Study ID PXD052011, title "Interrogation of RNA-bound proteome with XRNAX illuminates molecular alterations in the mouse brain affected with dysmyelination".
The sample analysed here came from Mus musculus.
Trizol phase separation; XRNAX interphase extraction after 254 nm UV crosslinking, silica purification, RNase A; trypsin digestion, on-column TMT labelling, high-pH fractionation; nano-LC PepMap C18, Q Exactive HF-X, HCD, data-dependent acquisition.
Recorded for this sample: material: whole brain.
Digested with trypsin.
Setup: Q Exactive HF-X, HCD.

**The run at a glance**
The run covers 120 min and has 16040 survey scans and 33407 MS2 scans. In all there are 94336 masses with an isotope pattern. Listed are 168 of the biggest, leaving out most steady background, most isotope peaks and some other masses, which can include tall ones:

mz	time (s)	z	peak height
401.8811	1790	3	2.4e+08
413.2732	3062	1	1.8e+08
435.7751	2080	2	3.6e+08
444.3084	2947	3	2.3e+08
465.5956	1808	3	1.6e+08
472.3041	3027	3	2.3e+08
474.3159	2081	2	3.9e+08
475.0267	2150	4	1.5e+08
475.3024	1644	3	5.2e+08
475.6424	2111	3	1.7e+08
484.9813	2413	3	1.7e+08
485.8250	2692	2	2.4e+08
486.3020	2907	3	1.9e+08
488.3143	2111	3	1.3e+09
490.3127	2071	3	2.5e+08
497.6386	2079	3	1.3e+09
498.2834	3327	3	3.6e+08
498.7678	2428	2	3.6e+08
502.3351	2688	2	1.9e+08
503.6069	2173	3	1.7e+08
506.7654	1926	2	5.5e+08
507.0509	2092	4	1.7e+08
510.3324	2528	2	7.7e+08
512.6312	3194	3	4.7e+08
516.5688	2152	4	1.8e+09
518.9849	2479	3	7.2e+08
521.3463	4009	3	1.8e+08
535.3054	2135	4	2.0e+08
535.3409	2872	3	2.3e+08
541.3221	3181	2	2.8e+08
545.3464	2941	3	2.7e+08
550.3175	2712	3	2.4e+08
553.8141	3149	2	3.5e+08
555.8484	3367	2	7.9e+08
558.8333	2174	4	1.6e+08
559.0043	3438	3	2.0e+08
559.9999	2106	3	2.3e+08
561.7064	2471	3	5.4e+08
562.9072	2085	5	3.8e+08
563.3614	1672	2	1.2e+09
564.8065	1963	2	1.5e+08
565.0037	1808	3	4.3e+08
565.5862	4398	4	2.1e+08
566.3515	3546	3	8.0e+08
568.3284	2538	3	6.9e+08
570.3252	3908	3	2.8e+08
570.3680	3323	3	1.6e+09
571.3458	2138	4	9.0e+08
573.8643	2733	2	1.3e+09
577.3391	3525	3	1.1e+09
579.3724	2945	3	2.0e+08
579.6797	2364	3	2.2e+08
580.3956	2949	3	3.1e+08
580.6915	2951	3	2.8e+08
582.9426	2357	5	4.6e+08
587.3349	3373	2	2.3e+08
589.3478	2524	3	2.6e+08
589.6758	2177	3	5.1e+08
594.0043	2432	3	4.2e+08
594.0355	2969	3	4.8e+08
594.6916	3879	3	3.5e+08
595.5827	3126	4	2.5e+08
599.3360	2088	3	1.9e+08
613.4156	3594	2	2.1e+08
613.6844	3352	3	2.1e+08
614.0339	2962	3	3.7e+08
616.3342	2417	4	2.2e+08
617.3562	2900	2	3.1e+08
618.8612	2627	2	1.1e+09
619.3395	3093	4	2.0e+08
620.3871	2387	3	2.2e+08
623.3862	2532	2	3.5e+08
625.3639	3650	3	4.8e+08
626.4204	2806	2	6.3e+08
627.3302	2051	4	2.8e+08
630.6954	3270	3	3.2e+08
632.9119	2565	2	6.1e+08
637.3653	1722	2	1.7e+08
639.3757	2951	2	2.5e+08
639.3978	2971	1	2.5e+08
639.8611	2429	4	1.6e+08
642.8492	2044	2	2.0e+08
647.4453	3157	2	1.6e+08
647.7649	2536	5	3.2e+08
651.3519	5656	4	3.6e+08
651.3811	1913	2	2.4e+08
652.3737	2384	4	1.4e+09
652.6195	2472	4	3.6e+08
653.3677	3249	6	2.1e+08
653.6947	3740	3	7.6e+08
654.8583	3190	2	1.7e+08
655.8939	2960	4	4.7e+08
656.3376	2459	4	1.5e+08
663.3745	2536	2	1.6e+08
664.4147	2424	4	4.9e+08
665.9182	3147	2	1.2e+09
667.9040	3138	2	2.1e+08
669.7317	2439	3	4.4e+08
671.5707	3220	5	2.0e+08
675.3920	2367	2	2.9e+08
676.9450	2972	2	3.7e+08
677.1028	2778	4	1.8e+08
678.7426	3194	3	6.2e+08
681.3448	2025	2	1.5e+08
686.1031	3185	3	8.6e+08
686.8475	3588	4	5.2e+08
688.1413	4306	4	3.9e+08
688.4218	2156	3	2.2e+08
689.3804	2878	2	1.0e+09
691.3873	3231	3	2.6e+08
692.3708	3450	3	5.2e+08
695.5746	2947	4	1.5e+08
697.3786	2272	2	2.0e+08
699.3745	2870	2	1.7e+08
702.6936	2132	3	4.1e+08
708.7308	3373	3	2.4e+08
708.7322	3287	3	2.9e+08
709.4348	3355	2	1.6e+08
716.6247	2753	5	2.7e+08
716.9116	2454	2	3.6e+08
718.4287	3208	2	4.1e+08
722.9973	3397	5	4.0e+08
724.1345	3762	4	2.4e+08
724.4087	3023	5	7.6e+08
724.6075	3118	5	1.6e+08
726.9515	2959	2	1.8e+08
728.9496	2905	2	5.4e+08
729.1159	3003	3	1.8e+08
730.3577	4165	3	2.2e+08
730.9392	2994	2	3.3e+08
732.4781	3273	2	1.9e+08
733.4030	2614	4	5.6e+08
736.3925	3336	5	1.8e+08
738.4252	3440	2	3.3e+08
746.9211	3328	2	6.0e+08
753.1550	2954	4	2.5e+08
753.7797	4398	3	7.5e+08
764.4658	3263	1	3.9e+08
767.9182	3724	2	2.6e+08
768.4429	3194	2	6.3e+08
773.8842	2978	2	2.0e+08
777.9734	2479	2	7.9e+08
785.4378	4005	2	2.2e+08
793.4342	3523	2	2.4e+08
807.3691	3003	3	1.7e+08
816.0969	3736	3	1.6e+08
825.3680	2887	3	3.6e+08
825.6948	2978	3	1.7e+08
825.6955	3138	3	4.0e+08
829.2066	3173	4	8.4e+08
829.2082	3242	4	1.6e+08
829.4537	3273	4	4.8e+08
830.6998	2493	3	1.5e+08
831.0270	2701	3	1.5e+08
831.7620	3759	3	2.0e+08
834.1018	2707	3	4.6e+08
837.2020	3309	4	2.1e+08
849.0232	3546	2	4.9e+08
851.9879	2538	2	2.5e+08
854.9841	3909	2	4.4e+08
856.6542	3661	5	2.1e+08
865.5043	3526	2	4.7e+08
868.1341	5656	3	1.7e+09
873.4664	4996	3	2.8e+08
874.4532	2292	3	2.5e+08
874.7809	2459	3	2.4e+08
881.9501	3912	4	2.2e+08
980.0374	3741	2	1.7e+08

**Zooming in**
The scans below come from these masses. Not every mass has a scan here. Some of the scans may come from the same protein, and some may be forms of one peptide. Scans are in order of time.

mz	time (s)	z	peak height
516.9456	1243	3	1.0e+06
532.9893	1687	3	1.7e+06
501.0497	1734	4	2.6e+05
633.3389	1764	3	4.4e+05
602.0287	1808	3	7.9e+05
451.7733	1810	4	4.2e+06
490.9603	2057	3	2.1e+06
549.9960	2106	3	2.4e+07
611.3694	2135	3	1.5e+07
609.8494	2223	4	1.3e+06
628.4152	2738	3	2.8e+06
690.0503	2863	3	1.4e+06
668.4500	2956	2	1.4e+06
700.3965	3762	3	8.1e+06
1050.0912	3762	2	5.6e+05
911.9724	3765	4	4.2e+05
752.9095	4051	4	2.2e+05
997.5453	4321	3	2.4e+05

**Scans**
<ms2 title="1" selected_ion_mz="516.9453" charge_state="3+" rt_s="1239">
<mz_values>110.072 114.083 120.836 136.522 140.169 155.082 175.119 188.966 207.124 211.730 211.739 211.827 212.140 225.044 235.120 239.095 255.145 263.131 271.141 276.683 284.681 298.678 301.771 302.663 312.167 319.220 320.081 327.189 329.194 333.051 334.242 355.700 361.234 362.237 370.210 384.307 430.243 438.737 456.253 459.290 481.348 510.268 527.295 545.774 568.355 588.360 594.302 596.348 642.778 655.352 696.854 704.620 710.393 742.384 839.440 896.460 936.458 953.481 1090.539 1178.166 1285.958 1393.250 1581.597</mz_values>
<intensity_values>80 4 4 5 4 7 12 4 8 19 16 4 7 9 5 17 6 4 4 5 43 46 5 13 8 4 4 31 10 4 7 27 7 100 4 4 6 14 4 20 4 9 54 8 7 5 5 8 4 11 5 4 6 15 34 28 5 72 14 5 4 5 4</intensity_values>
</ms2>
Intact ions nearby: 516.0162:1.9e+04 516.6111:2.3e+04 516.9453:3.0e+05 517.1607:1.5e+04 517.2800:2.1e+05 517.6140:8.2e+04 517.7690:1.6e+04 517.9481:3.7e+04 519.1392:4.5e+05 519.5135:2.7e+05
Interpreted peaks:
175.119 → y1 +R
329.194 → y3 +GP
430.243 → y4 +T
527.295 → y5 +P
655.352 → y6 +Q
742.384 → y7 +S
839.440 → y8 +P
896.460 → y9 +G
953.481 → y10 +G
1090.539 → y11 +H
545.774 → y11^2
594.302 → y12^2 +P
362.237 → b1 +[TMTpro]-G
459.290 → b2 +P
596.348 → b3 +H
298.678 → b3^2
327.189 → b4^2 +G
710.393 → b5 +G
355.700 → b5^2
255.145 → y2-NH3
312.167 → y3-NH3
510.268 → y5-NH3
936.458 → y10-NH3
438.737 → b7-H2O^2
334.242 → a1
568.355 → a3
155.082 → int GP
207.124 → int PH-CO
235.120 → int PH
110.072 → Imm-H
Peptide candidates:
1. [TMTpro]-GPHGGPSQPTGPR (99%)

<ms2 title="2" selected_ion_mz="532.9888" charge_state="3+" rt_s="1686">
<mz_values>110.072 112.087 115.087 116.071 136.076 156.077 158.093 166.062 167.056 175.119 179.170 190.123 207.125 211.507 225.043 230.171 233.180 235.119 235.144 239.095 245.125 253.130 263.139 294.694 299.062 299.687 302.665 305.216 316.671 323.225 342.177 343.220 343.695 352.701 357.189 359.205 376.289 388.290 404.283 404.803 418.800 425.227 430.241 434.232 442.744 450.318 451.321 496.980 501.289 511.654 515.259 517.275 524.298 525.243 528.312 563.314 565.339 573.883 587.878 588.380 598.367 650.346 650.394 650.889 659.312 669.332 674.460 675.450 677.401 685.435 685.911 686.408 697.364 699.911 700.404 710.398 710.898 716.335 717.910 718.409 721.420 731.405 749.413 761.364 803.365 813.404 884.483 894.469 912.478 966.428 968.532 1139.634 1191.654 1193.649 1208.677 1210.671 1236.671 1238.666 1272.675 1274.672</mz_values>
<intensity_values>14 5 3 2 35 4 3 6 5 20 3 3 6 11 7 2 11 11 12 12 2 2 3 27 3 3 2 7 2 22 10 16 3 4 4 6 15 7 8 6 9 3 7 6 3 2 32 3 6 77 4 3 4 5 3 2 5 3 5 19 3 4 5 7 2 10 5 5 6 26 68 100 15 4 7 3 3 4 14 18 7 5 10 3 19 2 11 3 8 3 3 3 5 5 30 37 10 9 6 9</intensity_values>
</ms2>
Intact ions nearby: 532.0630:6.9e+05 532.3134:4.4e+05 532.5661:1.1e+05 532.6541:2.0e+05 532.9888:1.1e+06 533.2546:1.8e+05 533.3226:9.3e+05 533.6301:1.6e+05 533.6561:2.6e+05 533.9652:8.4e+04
Interpreted peaks:
175.119 → y1 +R
359.205 → y3 +PS
430.241 → y4 +A
517.275 → y5 +S
761.364 → y7 +PM[Oxidation]
404.283 → b1 +[TMTpro]-V
418.800 → b2^2 +K[TMTpro]
158.093 → y1-NH3
245.125 → y2-NH3
342.177 → y3-NH3
697.364 → y7-CH4SO
376.289 → a1
511.654 → precursor-CH4SO^3
112.087 → Imm-R-NH3
305.216 → intact tag
Peptide candidates:
1. [TMTpro]-VK[TMTpro]PM[Oxidation]SAPSR (90%)

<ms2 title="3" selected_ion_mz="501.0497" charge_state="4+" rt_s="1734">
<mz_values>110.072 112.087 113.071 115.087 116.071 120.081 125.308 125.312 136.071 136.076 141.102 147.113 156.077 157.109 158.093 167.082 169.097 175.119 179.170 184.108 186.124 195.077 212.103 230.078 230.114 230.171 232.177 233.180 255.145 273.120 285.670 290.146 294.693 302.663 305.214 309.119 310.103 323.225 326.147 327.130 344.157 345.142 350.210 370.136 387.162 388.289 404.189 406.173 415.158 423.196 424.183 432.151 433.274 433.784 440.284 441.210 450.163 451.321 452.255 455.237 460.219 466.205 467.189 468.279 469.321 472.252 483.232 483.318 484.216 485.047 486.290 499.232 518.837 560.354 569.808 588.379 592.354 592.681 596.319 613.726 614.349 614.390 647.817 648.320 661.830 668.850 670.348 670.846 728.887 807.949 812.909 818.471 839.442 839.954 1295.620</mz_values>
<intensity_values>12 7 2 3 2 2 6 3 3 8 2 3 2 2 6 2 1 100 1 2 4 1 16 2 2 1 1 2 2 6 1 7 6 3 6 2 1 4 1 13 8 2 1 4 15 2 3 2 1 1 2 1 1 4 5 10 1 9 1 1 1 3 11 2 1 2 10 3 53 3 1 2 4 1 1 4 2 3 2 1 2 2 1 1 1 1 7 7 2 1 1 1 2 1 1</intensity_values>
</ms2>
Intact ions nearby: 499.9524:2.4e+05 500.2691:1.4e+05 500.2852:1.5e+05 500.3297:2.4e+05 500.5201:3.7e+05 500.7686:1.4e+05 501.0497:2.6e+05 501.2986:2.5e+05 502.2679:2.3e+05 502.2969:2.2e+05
Interpreted peaks:
451.321 → y1 +K[TMTpro]
588.379 → y2 +H
294.693 → y2^2
818.471 → y4 +TE
433.784 → b2^2 +[TMTpro]-K[TMTpro]E
483.318 → b3^2 +V
518.837 → b4^2 +A
592.354 → b5^2 +M[Oxidation]
350.210 → y3-H2O^2
485.047 → precursor-CH4SO^4
110.072 → Imm-H
305.214 → intact tag
Peptide candidates:
1. [TMTpro]-K[TMTpro]EVAM[Oxidation]TEHK[TMTpro] (90%)

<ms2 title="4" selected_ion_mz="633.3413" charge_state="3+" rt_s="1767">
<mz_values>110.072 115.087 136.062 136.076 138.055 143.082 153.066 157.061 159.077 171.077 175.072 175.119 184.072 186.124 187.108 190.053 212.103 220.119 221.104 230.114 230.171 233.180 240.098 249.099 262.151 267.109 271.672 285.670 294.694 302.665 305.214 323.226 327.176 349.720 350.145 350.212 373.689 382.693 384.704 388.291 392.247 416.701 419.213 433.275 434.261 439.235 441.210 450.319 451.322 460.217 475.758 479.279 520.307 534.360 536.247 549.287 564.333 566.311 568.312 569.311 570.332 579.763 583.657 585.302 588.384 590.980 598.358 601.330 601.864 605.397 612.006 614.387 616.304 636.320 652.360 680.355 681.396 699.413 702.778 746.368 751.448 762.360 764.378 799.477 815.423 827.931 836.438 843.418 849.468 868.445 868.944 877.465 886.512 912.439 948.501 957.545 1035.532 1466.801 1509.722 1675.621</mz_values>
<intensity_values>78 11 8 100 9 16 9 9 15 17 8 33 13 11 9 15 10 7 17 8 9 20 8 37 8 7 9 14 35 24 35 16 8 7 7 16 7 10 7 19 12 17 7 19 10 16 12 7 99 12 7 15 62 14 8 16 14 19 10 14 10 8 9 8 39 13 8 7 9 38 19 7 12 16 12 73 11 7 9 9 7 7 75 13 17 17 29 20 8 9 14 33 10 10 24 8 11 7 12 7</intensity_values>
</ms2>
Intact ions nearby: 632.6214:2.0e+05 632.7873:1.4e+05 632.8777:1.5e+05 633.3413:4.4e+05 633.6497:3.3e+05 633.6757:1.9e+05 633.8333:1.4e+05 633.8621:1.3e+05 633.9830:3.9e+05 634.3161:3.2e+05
Interpreted peaks:
451.322 → y1 +K[TMTpro]
588.384 → y2 +H
294.694 → y2^2
475.758 → y5^2 +SM[Oxidation]Q
434.261 → b1 +[TMTpro]-E
549.287 → b2 +D
636.320 → b3 +S
764.378 → b4 +Q
877.465 → b5 +L
948.501 → b6 +A
1035.532 → b7 +S
699.413 → y3-NH3
350.212 → y3-NH3^2
799.477 → y4-CH4SO
886.512 → y5-CH4SO
957.545 → y6-CH4SO
746.368 → b4-H2O
849.468 → a5
612.006 → precursor-CH4SO^3
110.072 → Imm-H
305.214 → intact tag
Peptide candidates:
1. [TMTpro]-EDSQLASM[Oxidation]QHK[TMTpro] (99%)

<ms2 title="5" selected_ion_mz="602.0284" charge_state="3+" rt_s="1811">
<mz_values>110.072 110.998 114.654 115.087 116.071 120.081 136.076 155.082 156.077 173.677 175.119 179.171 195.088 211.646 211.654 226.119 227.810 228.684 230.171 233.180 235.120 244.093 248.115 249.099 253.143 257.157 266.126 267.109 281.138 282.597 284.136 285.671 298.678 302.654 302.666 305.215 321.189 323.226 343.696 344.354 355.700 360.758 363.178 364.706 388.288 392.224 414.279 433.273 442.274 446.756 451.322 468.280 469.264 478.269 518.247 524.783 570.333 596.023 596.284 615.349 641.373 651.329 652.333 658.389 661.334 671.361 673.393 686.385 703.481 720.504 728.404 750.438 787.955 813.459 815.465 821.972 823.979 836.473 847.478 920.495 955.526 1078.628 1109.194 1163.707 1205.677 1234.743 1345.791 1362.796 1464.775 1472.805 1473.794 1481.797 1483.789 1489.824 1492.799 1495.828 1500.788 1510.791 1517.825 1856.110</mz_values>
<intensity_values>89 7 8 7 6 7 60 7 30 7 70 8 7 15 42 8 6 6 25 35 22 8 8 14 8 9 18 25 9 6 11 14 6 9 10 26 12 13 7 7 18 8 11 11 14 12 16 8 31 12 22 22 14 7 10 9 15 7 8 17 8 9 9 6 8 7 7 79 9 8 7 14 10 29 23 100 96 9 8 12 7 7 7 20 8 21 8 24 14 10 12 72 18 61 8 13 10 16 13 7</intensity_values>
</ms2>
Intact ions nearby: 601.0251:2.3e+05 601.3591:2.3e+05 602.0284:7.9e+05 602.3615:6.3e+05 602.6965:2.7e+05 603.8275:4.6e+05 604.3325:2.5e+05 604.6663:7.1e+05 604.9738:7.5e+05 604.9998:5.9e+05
Interpreted peaks:
175.119 → y1 +R
720.504 → y3 +LK[TMTpro]
360.758 → y3^2
1163.707 → y7
1234.743 → y8 +A
1362.796 → y9 +Q
442.274 → b1 +[TMTpro]-H
570.333 → b2 +Q
285.671 → b2^2
641.373 → b3 +A
321.189 → b3^2
728.404 → b4 +S
364.706 → b4^2
955.526 → b6 +IN
478.269 → b6^2
703.481 → y3-NH3
1345.791 → y9-NH3
673.393 → y9-NH3^2
355.700 → b4-H2O^2
469.264 → b6-H2O^2
414.279 → a1
596.023 → precursor-H2O^3
110.072 → Imm-H
305.215 → intact tag
Peptide candidates:
1. [TMTpro]-HQASINELK[TMTpro]R (99%)

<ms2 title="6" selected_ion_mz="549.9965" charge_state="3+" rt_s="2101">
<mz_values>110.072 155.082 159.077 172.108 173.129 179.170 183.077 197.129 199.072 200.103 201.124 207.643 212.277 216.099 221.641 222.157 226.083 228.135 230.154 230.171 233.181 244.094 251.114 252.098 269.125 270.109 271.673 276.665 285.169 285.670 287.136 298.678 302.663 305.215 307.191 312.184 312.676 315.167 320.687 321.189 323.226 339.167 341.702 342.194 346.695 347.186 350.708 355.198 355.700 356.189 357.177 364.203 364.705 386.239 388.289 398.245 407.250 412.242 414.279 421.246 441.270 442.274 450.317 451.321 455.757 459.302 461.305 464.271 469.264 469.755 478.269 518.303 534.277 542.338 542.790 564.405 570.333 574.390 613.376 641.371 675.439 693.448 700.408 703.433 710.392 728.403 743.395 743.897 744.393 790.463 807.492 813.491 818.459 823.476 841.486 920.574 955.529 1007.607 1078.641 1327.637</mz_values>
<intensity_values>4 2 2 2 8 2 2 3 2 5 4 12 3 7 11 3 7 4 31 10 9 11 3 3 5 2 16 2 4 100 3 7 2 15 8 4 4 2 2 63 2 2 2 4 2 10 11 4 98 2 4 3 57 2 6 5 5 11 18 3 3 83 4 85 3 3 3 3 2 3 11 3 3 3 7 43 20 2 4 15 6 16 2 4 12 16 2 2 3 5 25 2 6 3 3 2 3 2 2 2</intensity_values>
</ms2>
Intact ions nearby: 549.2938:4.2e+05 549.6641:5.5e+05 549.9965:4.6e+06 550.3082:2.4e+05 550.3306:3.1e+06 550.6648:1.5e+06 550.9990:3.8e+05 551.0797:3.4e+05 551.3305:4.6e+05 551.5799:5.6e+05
Against scan 5, this peptide measures about 156.10 Da lighter. Shared peaks include that scan's b2, b2^2, b3, b3^2, b4, b4^2, b6 and b6^2. Shifted by that mass: scan 5's y3 to 564.405 (y2 here), y7 to 1007.607 (y6 here), y8 to 1078.641 (y7 here).
Interpreted peaks:
451.321 → y1 +K[TMTpro]
564.405 → y2 +L
693.448 → y3 +E
807.492 → y4 +N
920.574 → y5 +I
1007.607 → y6 +S
1078.641 → y7 +A
442.274 → b1 +[TMTpro]-H
221.641 → b1^2
570.333 → b2 +Q
285.670 → b2^2
641.371 → b3 +A
321.189 → b3^2
728.403 → b4 +S
364.705 → b4^2
841.486 → b5 +I
421.246 → b5^2
955.529 → b6 +N
478.269 → b6^2
542.790 → b7^2 +E
675.439 → y3-H2O
790.463 → y4-NH3
276.665 → b2-H2O^2
312.184 → b3-H2O^2
312.676 → b3-NH3^2
710.392 → b4-H2O
355.700 → b4-H2O^2
356.189 → b4-NH3^2
823.476 → b5-H2O
412.242 → b5-H2O^2
469.264 → b6-H2O^2
469.755 → b6-NH3^2
534.277 → b7-NH3^2
414.279 → a1
542.338 → a2
613.376 → a3
700.408 → a4
813.491 → a5
159.077 → int AS
172.108 → int QA-CO
173.129 → int SI-CO
200.103 → int QA
201.124 → int SI
216.099 → int NE-CO
226.083 → int NE-H2O
228.135 → int IN
244.094 → int NE
269.125 → int QAS-H2O
287.136 → int QAS
315.167 → int SIN
339.167 → int INE-H2O
357.177 → int INE
110.072 → Imm-H
305.215 → intact tag
Peptide candidates:
1. [TMTpro]-HQASINELK[TMTpro] (99%)

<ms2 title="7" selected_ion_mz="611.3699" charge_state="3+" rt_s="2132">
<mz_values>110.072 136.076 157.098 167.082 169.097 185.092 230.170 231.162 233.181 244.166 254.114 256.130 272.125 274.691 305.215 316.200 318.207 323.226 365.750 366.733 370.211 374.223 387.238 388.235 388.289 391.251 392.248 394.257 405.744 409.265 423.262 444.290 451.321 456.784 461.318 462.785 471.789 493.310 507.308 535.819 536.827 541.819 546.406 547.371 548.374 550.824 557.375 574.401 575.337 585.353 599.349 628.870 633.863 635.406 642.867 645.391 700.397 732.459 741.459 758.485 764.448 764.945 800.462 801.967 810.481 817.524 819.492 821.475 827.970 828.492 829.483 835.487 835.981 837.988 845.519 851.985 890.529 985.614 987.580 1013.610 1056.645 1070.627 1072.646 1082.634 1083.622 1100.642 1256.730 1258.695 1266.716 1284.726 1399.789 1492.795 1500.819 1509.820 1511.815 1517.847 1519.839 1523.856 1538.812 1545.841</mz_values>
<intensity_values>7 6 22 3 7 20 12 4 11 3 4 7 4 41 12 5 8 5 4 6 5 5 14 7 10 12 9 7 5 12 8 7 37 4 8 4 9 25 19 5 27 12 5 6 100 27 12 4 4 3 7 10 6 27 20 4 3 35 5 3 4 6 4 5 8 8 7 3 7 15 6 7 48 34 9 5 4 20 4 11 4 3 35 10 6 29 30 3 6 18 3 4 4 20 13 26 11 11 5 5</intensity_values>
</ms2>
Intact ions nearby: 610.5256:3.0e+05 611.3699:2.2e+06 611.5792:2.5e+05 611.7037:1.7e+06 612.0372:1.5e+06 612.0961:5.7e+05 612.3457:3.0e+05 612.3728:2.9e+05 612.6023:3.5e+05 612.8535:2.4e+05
Interpreted peaks:
451.321 → y1 +K[TMTpro]
548.374 → y2 +P
274.691 → y2^2
635.406 → y3 +S
318.207 → y3^2
732.459 → y4 +P
366.733 → y4^2
819.492 → y5 +S
890.529 → y6 +A
987.580 → y7 +P
1258.695 → y10 +PSS
461.318 → b1 +[TMTpro]-R
231.162 → b1^2
574.401 → b2 +L
758.485 → b4 +PS
845.519 → b5 +S
423.262 → b5^2
471.789 → b6^2 +P
1013.610 → b7 +A
507.308 → b7^2
1100.642 → b8 +S
550.824 → b8^2
599.349 → b9^2 +P
1284.726 → b10 +S
642.867 → b10^2
557.375 → b2-NH3
741.459 → b4-NH3
828.492 → b5-NH3
462.785 → b6-H2O^2
1082.634 → b8-H2O
1083.622 → b8-NH3
541.819 → b8-H2O^2
1266.716 → b10-H2O
633.863 → b10-H2O^2
546.406 → a2
817.524 → a5
985.614 → a7
1072.646 → a8
1256.730 → a10
157.098 → int PS-CO
167.082 → int PS-H2O
169.097 → int PA
185.092 → int PS
254.114 → int PSS-H2O
256.130 → int SPA
272.125 → int PSS
305.215 → intact tag
Peptide candidates:
1. [TMTpro]-RLPSSPASPSPK[TMTpro] (99%)

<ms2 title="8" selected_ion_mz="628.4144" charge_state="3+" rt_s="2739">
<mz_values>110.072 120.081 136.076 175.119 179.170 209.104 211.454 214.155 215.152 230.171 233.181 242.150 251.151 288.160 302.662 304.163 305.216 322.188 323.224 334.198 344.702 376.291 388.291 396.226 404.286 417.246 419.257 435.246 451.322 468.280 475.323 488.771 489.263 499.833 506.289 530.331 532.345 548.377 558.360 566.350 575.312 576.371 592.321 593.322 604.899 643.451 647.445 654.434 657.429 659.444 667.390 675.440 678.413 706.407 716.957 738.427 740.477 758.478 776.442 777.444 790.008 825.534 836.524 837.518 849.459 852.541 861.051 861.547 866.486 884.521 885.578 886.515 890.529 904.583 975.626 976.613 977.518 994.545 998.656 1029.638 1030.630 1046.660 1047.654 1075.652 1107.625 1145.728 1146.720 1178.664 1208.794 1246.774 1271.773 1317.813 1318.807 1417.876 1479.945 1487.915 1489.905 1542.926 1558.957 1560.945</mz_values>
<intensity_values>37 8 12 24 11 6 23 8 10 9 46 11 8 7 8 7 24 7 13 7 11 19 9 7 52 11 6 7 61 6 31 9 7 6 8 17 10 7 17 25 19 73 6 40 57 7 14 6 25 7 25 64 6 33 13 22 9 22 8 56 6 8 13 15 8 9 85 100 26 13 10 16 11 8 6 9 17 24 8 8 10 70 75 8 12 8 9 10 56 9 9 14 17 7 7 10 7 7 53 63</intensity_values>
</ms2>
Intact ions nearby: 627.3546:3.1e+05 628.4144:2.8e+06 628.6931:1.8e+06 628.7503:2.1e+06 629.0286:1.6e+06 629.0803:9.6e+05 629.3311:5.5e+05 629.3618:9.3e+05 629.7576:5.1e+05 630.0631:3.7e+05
Interpreted peaks:
451.322 → y1 +K[TMTpro]
566.350 → y2 +D
998.656 → y3 +K[TMTpro]
499.833 → y3^2
1208.794 → y5 +PI
604.899 → y5^2
654.434 → y6^2 +V
1479.945 → y8 +AT
740.477 → y8^2
404.286 → b1 +[TMTpro]-V
475.323 → b2 +A
576.371 → b3 +T
675.440 → b4 +V
885.578 → b6 +PI
659.444 → b7^2 +K[TMTpro]
716.957 → b8^2 +D
558.360 → b3-H2O
657.429 → b4-H2O
376.291 → a1
548.377 → a3
647.445 → a4
643.451 → int PIK[TMTpro]
758.478 → int PIK[TMTpro]D
305.216 → intact tag
Peptide candidates:
1. [TMTpro]-VATVPIK[TMTpro]DK[TMTpro] (99%)
Probably mixed in: [TMTpro]-NSSLALQQAHLLER, 3+, precursor 628.69. Ions: y1 175.119, y2 304.163, y3 417.246, b2 506.289, y4 530.331, b3 593.322, y5 667.390, b4 706.407, y6 738.427, b5 777.444, y7 866.486, b6 890.529, y8 994.545, y10 1178.664

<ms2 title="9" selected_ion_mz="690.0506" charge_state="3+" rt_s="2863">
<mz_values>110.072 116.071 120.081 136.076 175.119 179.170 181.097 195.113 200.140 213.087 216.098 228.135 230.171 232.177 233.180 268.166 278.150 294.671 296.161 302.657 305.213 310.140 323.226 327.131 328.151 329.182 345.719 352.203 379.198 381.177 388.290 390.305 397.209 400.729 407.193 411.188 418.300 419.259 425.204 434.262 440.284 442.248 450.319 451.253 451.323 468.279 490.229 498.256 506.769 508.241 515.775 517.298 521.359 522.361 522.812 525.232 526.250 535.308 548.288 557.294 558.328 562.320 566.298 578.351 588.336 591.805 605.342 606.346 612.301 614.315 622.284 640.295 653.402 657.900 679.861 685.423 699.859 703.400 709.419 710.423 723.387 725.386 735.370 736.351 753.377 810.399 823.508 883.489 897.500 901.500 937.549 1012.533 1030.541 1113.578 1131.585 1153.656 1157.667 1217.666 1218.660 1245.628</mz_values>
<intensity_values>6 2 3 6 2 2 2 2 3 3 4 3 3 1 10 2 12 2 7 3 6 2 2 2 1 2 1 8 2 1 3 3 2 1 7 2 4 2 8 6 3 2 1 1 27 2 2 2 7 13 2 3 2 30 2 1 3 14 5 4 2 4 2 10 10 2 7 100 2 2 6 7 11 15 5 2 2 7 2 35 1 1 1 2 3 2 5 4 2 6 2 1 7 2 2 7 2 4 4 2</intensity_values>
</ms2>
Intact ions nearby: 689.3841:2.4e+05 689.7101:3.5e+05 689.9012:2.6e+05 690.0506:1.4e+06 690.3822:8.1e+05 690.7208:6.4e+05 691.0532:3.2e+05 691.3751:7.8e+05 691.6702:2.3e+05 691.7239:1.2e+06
Interpreted peaks:
451.323 → y1 +K[TMTpro]
522.361 → y2 +A
653.402 → y3 +M
710.423 → y4 +G
823.508 → y5 +L
937.549 → y6 +N
434.262 → b1 +[TMTpro]-E
535.308 → b2 +T
606.346 → b3 +A
703.400 → b4 +P
901.500 → b6 +PT
1030.541 → b7 +E
1131.585 → b8 +T
1245.628 → b9 +N
723.387 → y11-NH3^2
517.298 → b2-H2O
588.336 → b3-H2O
883.489 → b6-H2O
1012.533 → b7-H2O
1113.578 → b8-H2O
578.351 → a3
195.113 → int PP
200.140 → int NL-CO
216.098 → int TN
228.135 → int NL
278.150 → int PPT-H2O
296.161 → int PPT
310.140 → int PTE-H2O
328.151 → int PTE
329.182 → int TNL
425.204 → int PPTE
640.295 → int PPTETN
Peptide candidates:
1. [TMTpro]-ETAPPTETNLGMAK[TMTpro] (99%)

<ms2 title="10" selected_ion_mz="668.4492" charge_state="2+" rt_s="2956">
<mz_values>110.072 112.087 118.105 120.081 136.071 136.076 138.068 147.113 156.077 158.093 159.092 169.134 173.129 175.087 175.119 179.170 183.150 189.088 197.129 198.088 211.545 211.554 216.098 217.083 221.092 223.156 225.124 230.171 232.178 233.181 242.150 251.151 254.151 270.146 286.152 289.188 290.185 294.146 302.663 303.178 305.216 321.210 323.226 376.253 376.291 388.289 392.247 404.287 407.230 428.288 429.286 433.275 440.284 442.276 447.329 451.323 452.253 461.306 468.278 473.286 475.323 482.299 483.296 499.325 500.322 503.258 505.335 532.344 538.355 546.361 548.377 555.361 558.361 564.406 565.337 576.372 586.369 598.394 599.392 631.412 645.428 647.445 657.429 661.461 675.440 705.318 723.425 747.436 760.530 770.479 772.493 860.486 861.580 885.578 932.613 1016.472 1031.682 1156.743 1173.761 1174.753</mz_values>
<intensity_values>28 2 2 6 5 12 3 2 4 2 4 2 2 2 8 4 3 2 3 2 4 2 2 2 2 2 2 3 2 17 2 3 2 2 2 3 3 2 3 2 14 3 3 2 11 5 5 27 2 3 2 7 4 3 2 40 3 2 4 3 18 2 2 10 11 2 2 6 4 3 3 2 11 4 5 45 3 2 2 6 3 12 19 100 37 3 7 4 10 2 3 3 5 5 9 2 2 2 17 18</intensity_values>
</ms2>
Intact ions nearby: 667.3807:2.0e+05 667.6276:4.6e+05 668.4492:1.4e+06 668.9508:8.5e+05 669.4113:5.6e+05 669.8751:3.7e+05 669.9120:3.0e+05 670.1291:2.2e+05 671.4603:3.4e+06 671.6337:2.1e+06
Relative to scan 8, this peptide measures about 547.34 Da lighter. The peaks in common include that scan's b1, b2, b3, b4, b6 and y1. Moved by the same mass: that scan's y5 to 661.461 (y3 here), y8 to 932.613 (y6 here).
Interpreted peaks:
451.323 → y1 +K[TMTpro]
564.406 → y2 +I
661.461 → y3 +P
760.530 → y4 +V
861.580 → y5 +T
932.613 → y6 +A
404.287 → b1 +[TMTpro]-V
475.323 → b2 +A
576.372 → b3 +T
675.440 → b4 +V
772.493 → b5 +P
885.578 → b6 +I
558.361 → b3-H2O
657.429 → b4-H2O
376.291 → a1
447.329 → a2
548.377 → a3
647.445 → a4
169.134 → int VP-CO
197.129 → int VP
305.216 → intact tag
Peptide candidates:
1. [TMTpro]-VATVPIK[TMTpro] (99%)

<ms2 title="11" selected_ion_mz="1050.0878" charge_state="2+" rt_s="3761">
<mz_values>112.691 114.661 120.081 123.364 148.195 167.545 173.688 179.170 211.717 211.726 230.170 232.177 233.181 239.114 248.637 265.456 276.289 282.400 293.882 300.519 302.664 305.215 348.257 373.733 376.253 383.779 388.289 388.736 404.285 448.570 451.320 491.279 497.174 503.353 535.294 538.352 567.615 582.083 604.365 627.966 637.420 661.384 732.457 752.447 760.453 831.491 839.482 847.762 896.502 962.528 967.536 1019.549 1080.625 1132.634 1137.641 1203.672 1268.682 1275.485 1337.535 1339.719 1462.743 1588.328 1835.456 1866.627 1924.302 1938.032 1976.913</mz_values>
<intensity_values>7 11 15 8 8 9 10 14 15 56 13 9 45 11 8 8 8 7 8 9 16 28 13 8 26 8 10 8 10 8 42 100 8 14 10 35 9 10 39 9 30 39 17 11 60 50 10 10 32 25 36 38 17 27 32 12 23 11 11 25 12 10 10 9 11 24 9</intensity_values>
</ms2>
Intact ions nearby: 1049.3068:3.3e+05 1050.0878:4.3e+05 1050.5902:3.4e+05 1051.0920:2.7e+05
Interpreted peaks:
451.320 → y1 +K[TMTpro]
538.352 → y2 +S
637.420 → y3 +V
752.447 → y4 +D
839.482 → y5 +S
896.502 → y6 +G
967.536 → y7 +A
1080.625 → y8 +I
1137.641 → y9 +G
1268.682 → y10 +M
1339.719 → y11 +A
376.253 → b1 +[TMTpro]-A
491.279 → b2 +D
604.365 → b3 +I
661.384 → b4 +G
760.453 → b5 +V
831.491 → b6 +A
962.528 → b7 +M
1019.549 → b8 +G
1132.634 → b9 +I
1203.672 → b10 +A
1462.743 → b13 +GSD
348.257 → a1
732.457 → a5
305.215 → intact tag
Peptide candidates:
1. [TMTpro]-ADIGVAMGIAGSDVSK[TMTpro] (99%)

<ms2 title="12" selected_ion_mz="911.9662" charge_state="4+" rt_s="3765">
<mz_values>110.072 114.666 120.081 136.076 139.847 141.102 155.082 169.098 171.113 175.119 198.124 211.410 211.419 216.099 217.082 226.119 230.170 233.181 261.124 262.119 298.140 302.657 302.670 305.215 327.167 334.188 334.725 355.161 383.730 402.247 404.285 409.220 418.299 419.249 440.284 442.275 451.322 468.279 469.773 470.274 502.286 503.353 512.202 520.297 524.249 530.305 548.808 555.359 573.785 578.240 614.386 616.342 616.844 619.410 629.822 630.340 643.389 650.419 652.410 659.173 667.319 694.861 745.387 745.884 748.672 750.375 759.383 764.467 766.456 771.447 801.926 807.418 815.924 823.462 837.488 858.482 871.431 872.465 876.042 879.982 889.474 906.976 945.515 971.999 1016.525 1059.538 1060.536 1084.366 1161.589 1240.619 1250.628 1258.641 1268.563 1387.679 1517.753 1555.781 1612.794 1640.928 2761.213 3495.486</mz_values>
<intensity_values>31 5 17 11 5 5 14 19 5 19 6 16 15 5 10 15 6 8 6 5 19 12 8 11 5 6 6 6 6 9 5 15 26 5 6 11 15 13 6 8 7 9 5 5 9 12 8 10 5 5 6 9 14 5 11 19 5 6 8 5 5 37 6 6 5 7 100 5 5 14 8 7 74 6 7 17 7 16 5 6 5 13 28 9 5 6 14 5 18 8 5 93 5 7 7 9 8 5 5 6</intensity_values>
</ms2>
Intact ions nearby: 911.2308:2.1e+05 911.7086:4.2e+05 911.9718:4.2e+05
Interpreted peaks:
175.119 → y1 +R
402.247 → y4 +GGL
530.305 → y5 +Q
643.389 → y6 +L
771.447 → y8 +GA
858.482 → y9 +S
945.515 → y10 +S
1060.536 → y11 +D
1161.589 → y12 +T
1258.641 → y13 +P
629.822 → y13^2
1387.679 → y14 +E
1555.781 → y16 +PA
1612.794 → y17 +G
418.299 → b1 +[TMTpro]-L
652.410 → b3 +PH
766.456 → b4 +N
383.730 → b4^2
837.488 → b5 +A
419.249 → b5^2
469.773 → b6^2 +T
520.297 → b7^2 +T
548.808 → b8^2 +G
630.340 → b9^2 +Y
694.861 → b10^2 +E
1517.753 → b11 +E
759.383 → b11^2
815.924 → b12^2 +L
872.465 → b13^2 +L
1240.619 → y13-H2O
750.375 → b11-H2O^2
807.418 → b12-NH3^2
906.976 → b14-H2O^2
971.999 → b15-NH3^2
141.102 → int PA-CO
155.082 → int GP
169.098 → int PA
171.113 → int GL
216.099 → int SGA
217.082 → int SE
226.119 → int AGP
298.140 → int PAE
355.161 → int EAGP
110.072 → Imm-H
136.076 → Imm-Y
305.215 → intact tag
470.274 → b6^2 isotope
Peptide candidates:
1. [TMTpro]-LPHNATTGYEELLSEAGPAEPTDSSGALQGGLR selected as M+2 (99%)

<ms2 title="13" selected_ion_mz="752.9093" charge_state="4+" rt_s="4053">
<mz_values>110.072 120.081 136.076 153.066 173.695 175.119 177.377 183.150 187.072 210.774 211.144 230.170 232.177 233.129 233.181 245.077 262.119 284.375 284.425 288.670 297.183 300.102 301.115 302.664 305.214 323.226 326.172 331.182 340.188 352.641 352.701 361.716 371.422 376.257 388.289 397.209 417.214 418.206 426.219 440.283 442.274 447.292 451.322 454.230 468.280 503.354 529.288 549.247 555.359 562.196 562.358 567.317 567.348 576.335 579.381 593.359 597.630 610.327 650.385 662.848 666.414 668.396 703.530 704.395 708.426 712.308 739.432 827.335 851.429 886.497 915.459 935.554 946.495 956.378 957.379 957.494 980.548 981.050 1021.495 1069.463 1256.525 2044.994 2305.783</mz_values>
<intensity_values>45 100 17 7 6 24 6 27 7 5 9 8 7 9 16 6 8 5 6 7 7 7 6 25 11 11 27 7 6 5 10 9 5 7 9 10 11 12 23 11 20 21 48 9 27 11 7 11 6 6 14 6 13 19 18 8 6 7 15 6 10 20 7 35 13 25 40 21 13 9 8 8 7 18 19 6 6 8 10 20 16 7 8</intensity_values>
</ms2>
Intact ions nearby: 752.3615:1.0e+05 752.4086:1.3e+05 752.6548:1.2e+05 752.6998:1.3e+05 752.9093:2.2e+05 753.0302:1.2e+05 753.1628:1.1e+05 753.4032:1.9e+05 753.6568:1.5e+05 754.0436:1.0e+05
Interpreted peaks:
451.322 → y1 +K[TMTpro]
579.381 → y2 +Q
708.426 → y3 +E
935.554 → y5 +NL
468.280 → y5^2
376.257 → b1 +[TMTpro]-A
447.292 → b2 +A
576.335 → b3 +E
704.395 → b4 +Q
851.429 → b5 +M[Oxidation]
562.358 → y2-NH3
1021.495 → b7-H2O
326.172 → int PID
340.188 → int PLE
397.209 → int PIDA
454.230 → int PLEN
567.317 → int PLENL
305.214 → intact tag
Peptide candidates:
1. [TMTpro]-AAEQM[Oxidation]STLPIDAPSPLENLEQK[TMTpro] selected as M+2 (90%)

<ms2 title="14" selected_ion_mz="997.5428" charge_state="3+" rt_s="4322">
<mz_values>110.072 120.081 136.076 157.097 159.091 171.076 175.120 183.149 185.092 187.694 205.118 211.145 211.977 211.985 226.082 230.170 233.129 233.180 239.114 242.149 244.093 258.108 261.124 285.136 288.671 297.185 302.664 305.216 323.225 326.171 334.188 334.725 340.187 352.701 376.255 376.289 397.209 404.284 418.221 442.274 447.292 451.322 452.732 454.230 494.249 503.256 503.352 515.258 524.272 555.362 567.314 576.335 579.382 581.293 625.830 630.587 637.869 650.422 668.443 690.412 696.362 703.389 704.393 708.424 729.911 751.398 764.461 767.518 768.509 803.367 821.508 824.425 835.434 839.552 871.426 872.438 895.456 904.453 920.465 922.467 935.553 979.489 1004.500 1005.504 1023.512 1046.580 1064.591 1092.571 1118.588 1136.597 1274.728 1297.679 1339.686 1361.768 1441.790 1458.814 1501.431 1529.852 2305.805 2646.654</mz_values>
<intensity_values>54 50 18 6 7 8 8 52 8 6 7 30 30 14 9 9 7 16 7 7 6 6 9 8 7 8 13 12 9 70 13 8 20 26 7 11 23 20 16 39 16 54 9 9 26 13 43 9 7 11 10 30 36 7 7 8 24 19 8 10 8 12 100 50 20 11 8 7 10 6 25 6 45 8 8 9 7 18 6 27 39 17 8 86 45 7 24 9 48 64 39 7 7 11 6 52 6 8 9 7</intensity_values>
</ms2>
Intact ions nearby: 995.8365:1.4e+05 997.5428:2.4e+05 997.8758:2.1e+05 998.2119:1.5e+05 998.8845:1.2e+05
Interpreted peaks:
451.322 → y1 +K[TMTpro]
579.382 → y2 +Q
708.424 → y3 +E
821.508 → y4 +L
935.553 → y5 +N
1064.591 → y6 +E
1274.728 → y8 +PL
637.869 → y8^2
1361.768 → y9 +S
1458.814 → y10 +P
729.911 → y10^2
1529.852 → y11 +A
376.255 → b1 +[TMTpro]-A
447.292 → b2 +A
576.335 → b3 +E
704.393 → b4 +Q
835.434 → b5 +M
922.467 → b6 +S
1023.512 → b7 +T
1136.597 → b8 +L
690.412 → y3-H2O
1046.580 → y6-H2O
1441.790 → y10-NH3
904.453 → b6-H2O
1005.504 → b7-H2O
1118.588 → b8-H2O
157.097 → int PS-CO
183.149 → int LP-CO
185.092 → int PS
211.145 → int LP
226.082 → int EN-H2O
244.093 → int EN
258.108 → int EQ
326.171 → int PID
340.187 → int PLE
397.209 → int PIDA
454.230 → int PLEN
524.272 → int PSPLE
567.314 → int PLENL
581.293 → int PIDAPS
696.362 → int PLENLE
305.216 → intact tag
Peptide candidates:
1. [TMTpro]-AAEQMSTLPIDAPSPLENLEQK[TMTpro] (99%)

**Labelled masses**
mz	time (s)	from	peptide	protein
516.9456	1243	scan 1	[TMTpro]-GPHGGPSQPTGPR	Bsn
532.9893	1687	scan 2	[TMTpro]-VK[TMTpro]PM[Oxidation]SAPSR	Map4
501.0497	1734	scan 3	[TMTpro]-K[TMTpro]EVAM[Oxidation]TEHK[TMTpro]	Atp1a3
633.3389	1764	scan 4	[TMTpro]-EDSQLASM[Oxidation]QHK[TMTpro]	Map4
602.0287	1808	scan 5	[TMTpro]-HQASINELK[TMTpro]R	Epb41l1
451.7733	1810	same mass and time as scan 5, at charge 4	[TMTpro]-HQASINELK[TMTpro]R	Epb41l1
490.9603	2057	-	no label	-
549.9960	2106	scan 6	[TMTpro]-HQASINELK[TMTpro]	Epb41l1
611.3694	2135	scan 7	[TMTpro]-RLPSSPASPSPK[TMTpro]	Epb41l1
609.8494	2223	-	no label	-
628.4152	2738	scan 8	[TMTpro]-VATVPIK[TMTpro]DK[TMTpro]	Map4
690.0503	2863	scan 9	[TMTpro]-ETAPPTETNLGMAK[TMTpro]	Map4
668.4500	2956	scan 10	[TMTpro]-VATVPIK[TMTpro]	Map4
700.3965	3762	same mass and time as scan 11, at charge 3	[TMTpro]-ADIGVAMGIAGSDVSK[TMTpro]	Atp1a3
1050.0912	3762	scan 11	[TMTpro]-ADIGVAMGIAGSDVSK[TMTpro]	Atp1a3
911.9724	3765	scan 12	[TMTpro]-LPHNATTGYEELLSEAGPAEPTDSSGALQGGLR selected as M+2	Bsn
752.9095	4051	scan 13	[TMTpro]-AAEQM[Oxidation]STLPIDAPSPLENLEQK[TMTpro] selected as M+2	Map4
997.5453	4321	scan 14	[TMTpro]-AAEQMSTLPIDAPSPLENLEQK[TMTpro]	Map4

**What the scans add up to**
- Scans 1 and 12: 2 peptides of Protein bassoon (Bsn, O88737). These scans cover residues 907-939 and 1220-1232 of its 3942 residues.
- Scans 2, 4, 8, 9, 10, 13 and 14: 6 peptides of Microtubule-associated protein 4 (Map4, P27546). These scans cover residues 459-472, 558-566, 577-587, 604-625 and 862-870 of its 1125 residues.
- Scans 3 and 11: 2 peptides of Sodium/potassium-transporting ATPase subunit alpha-3 (Atp1a3, Q6PIC6). These scans cover residues 27-35 and 718-733 of its 1013 residues.
- Scans 5, 6 and 7: 3 peptides of Band 4.1-like protein 1 (Epb41l1, Q9Z2H5). These scans cover residues 507-516 and 537-548 of its 879 residues.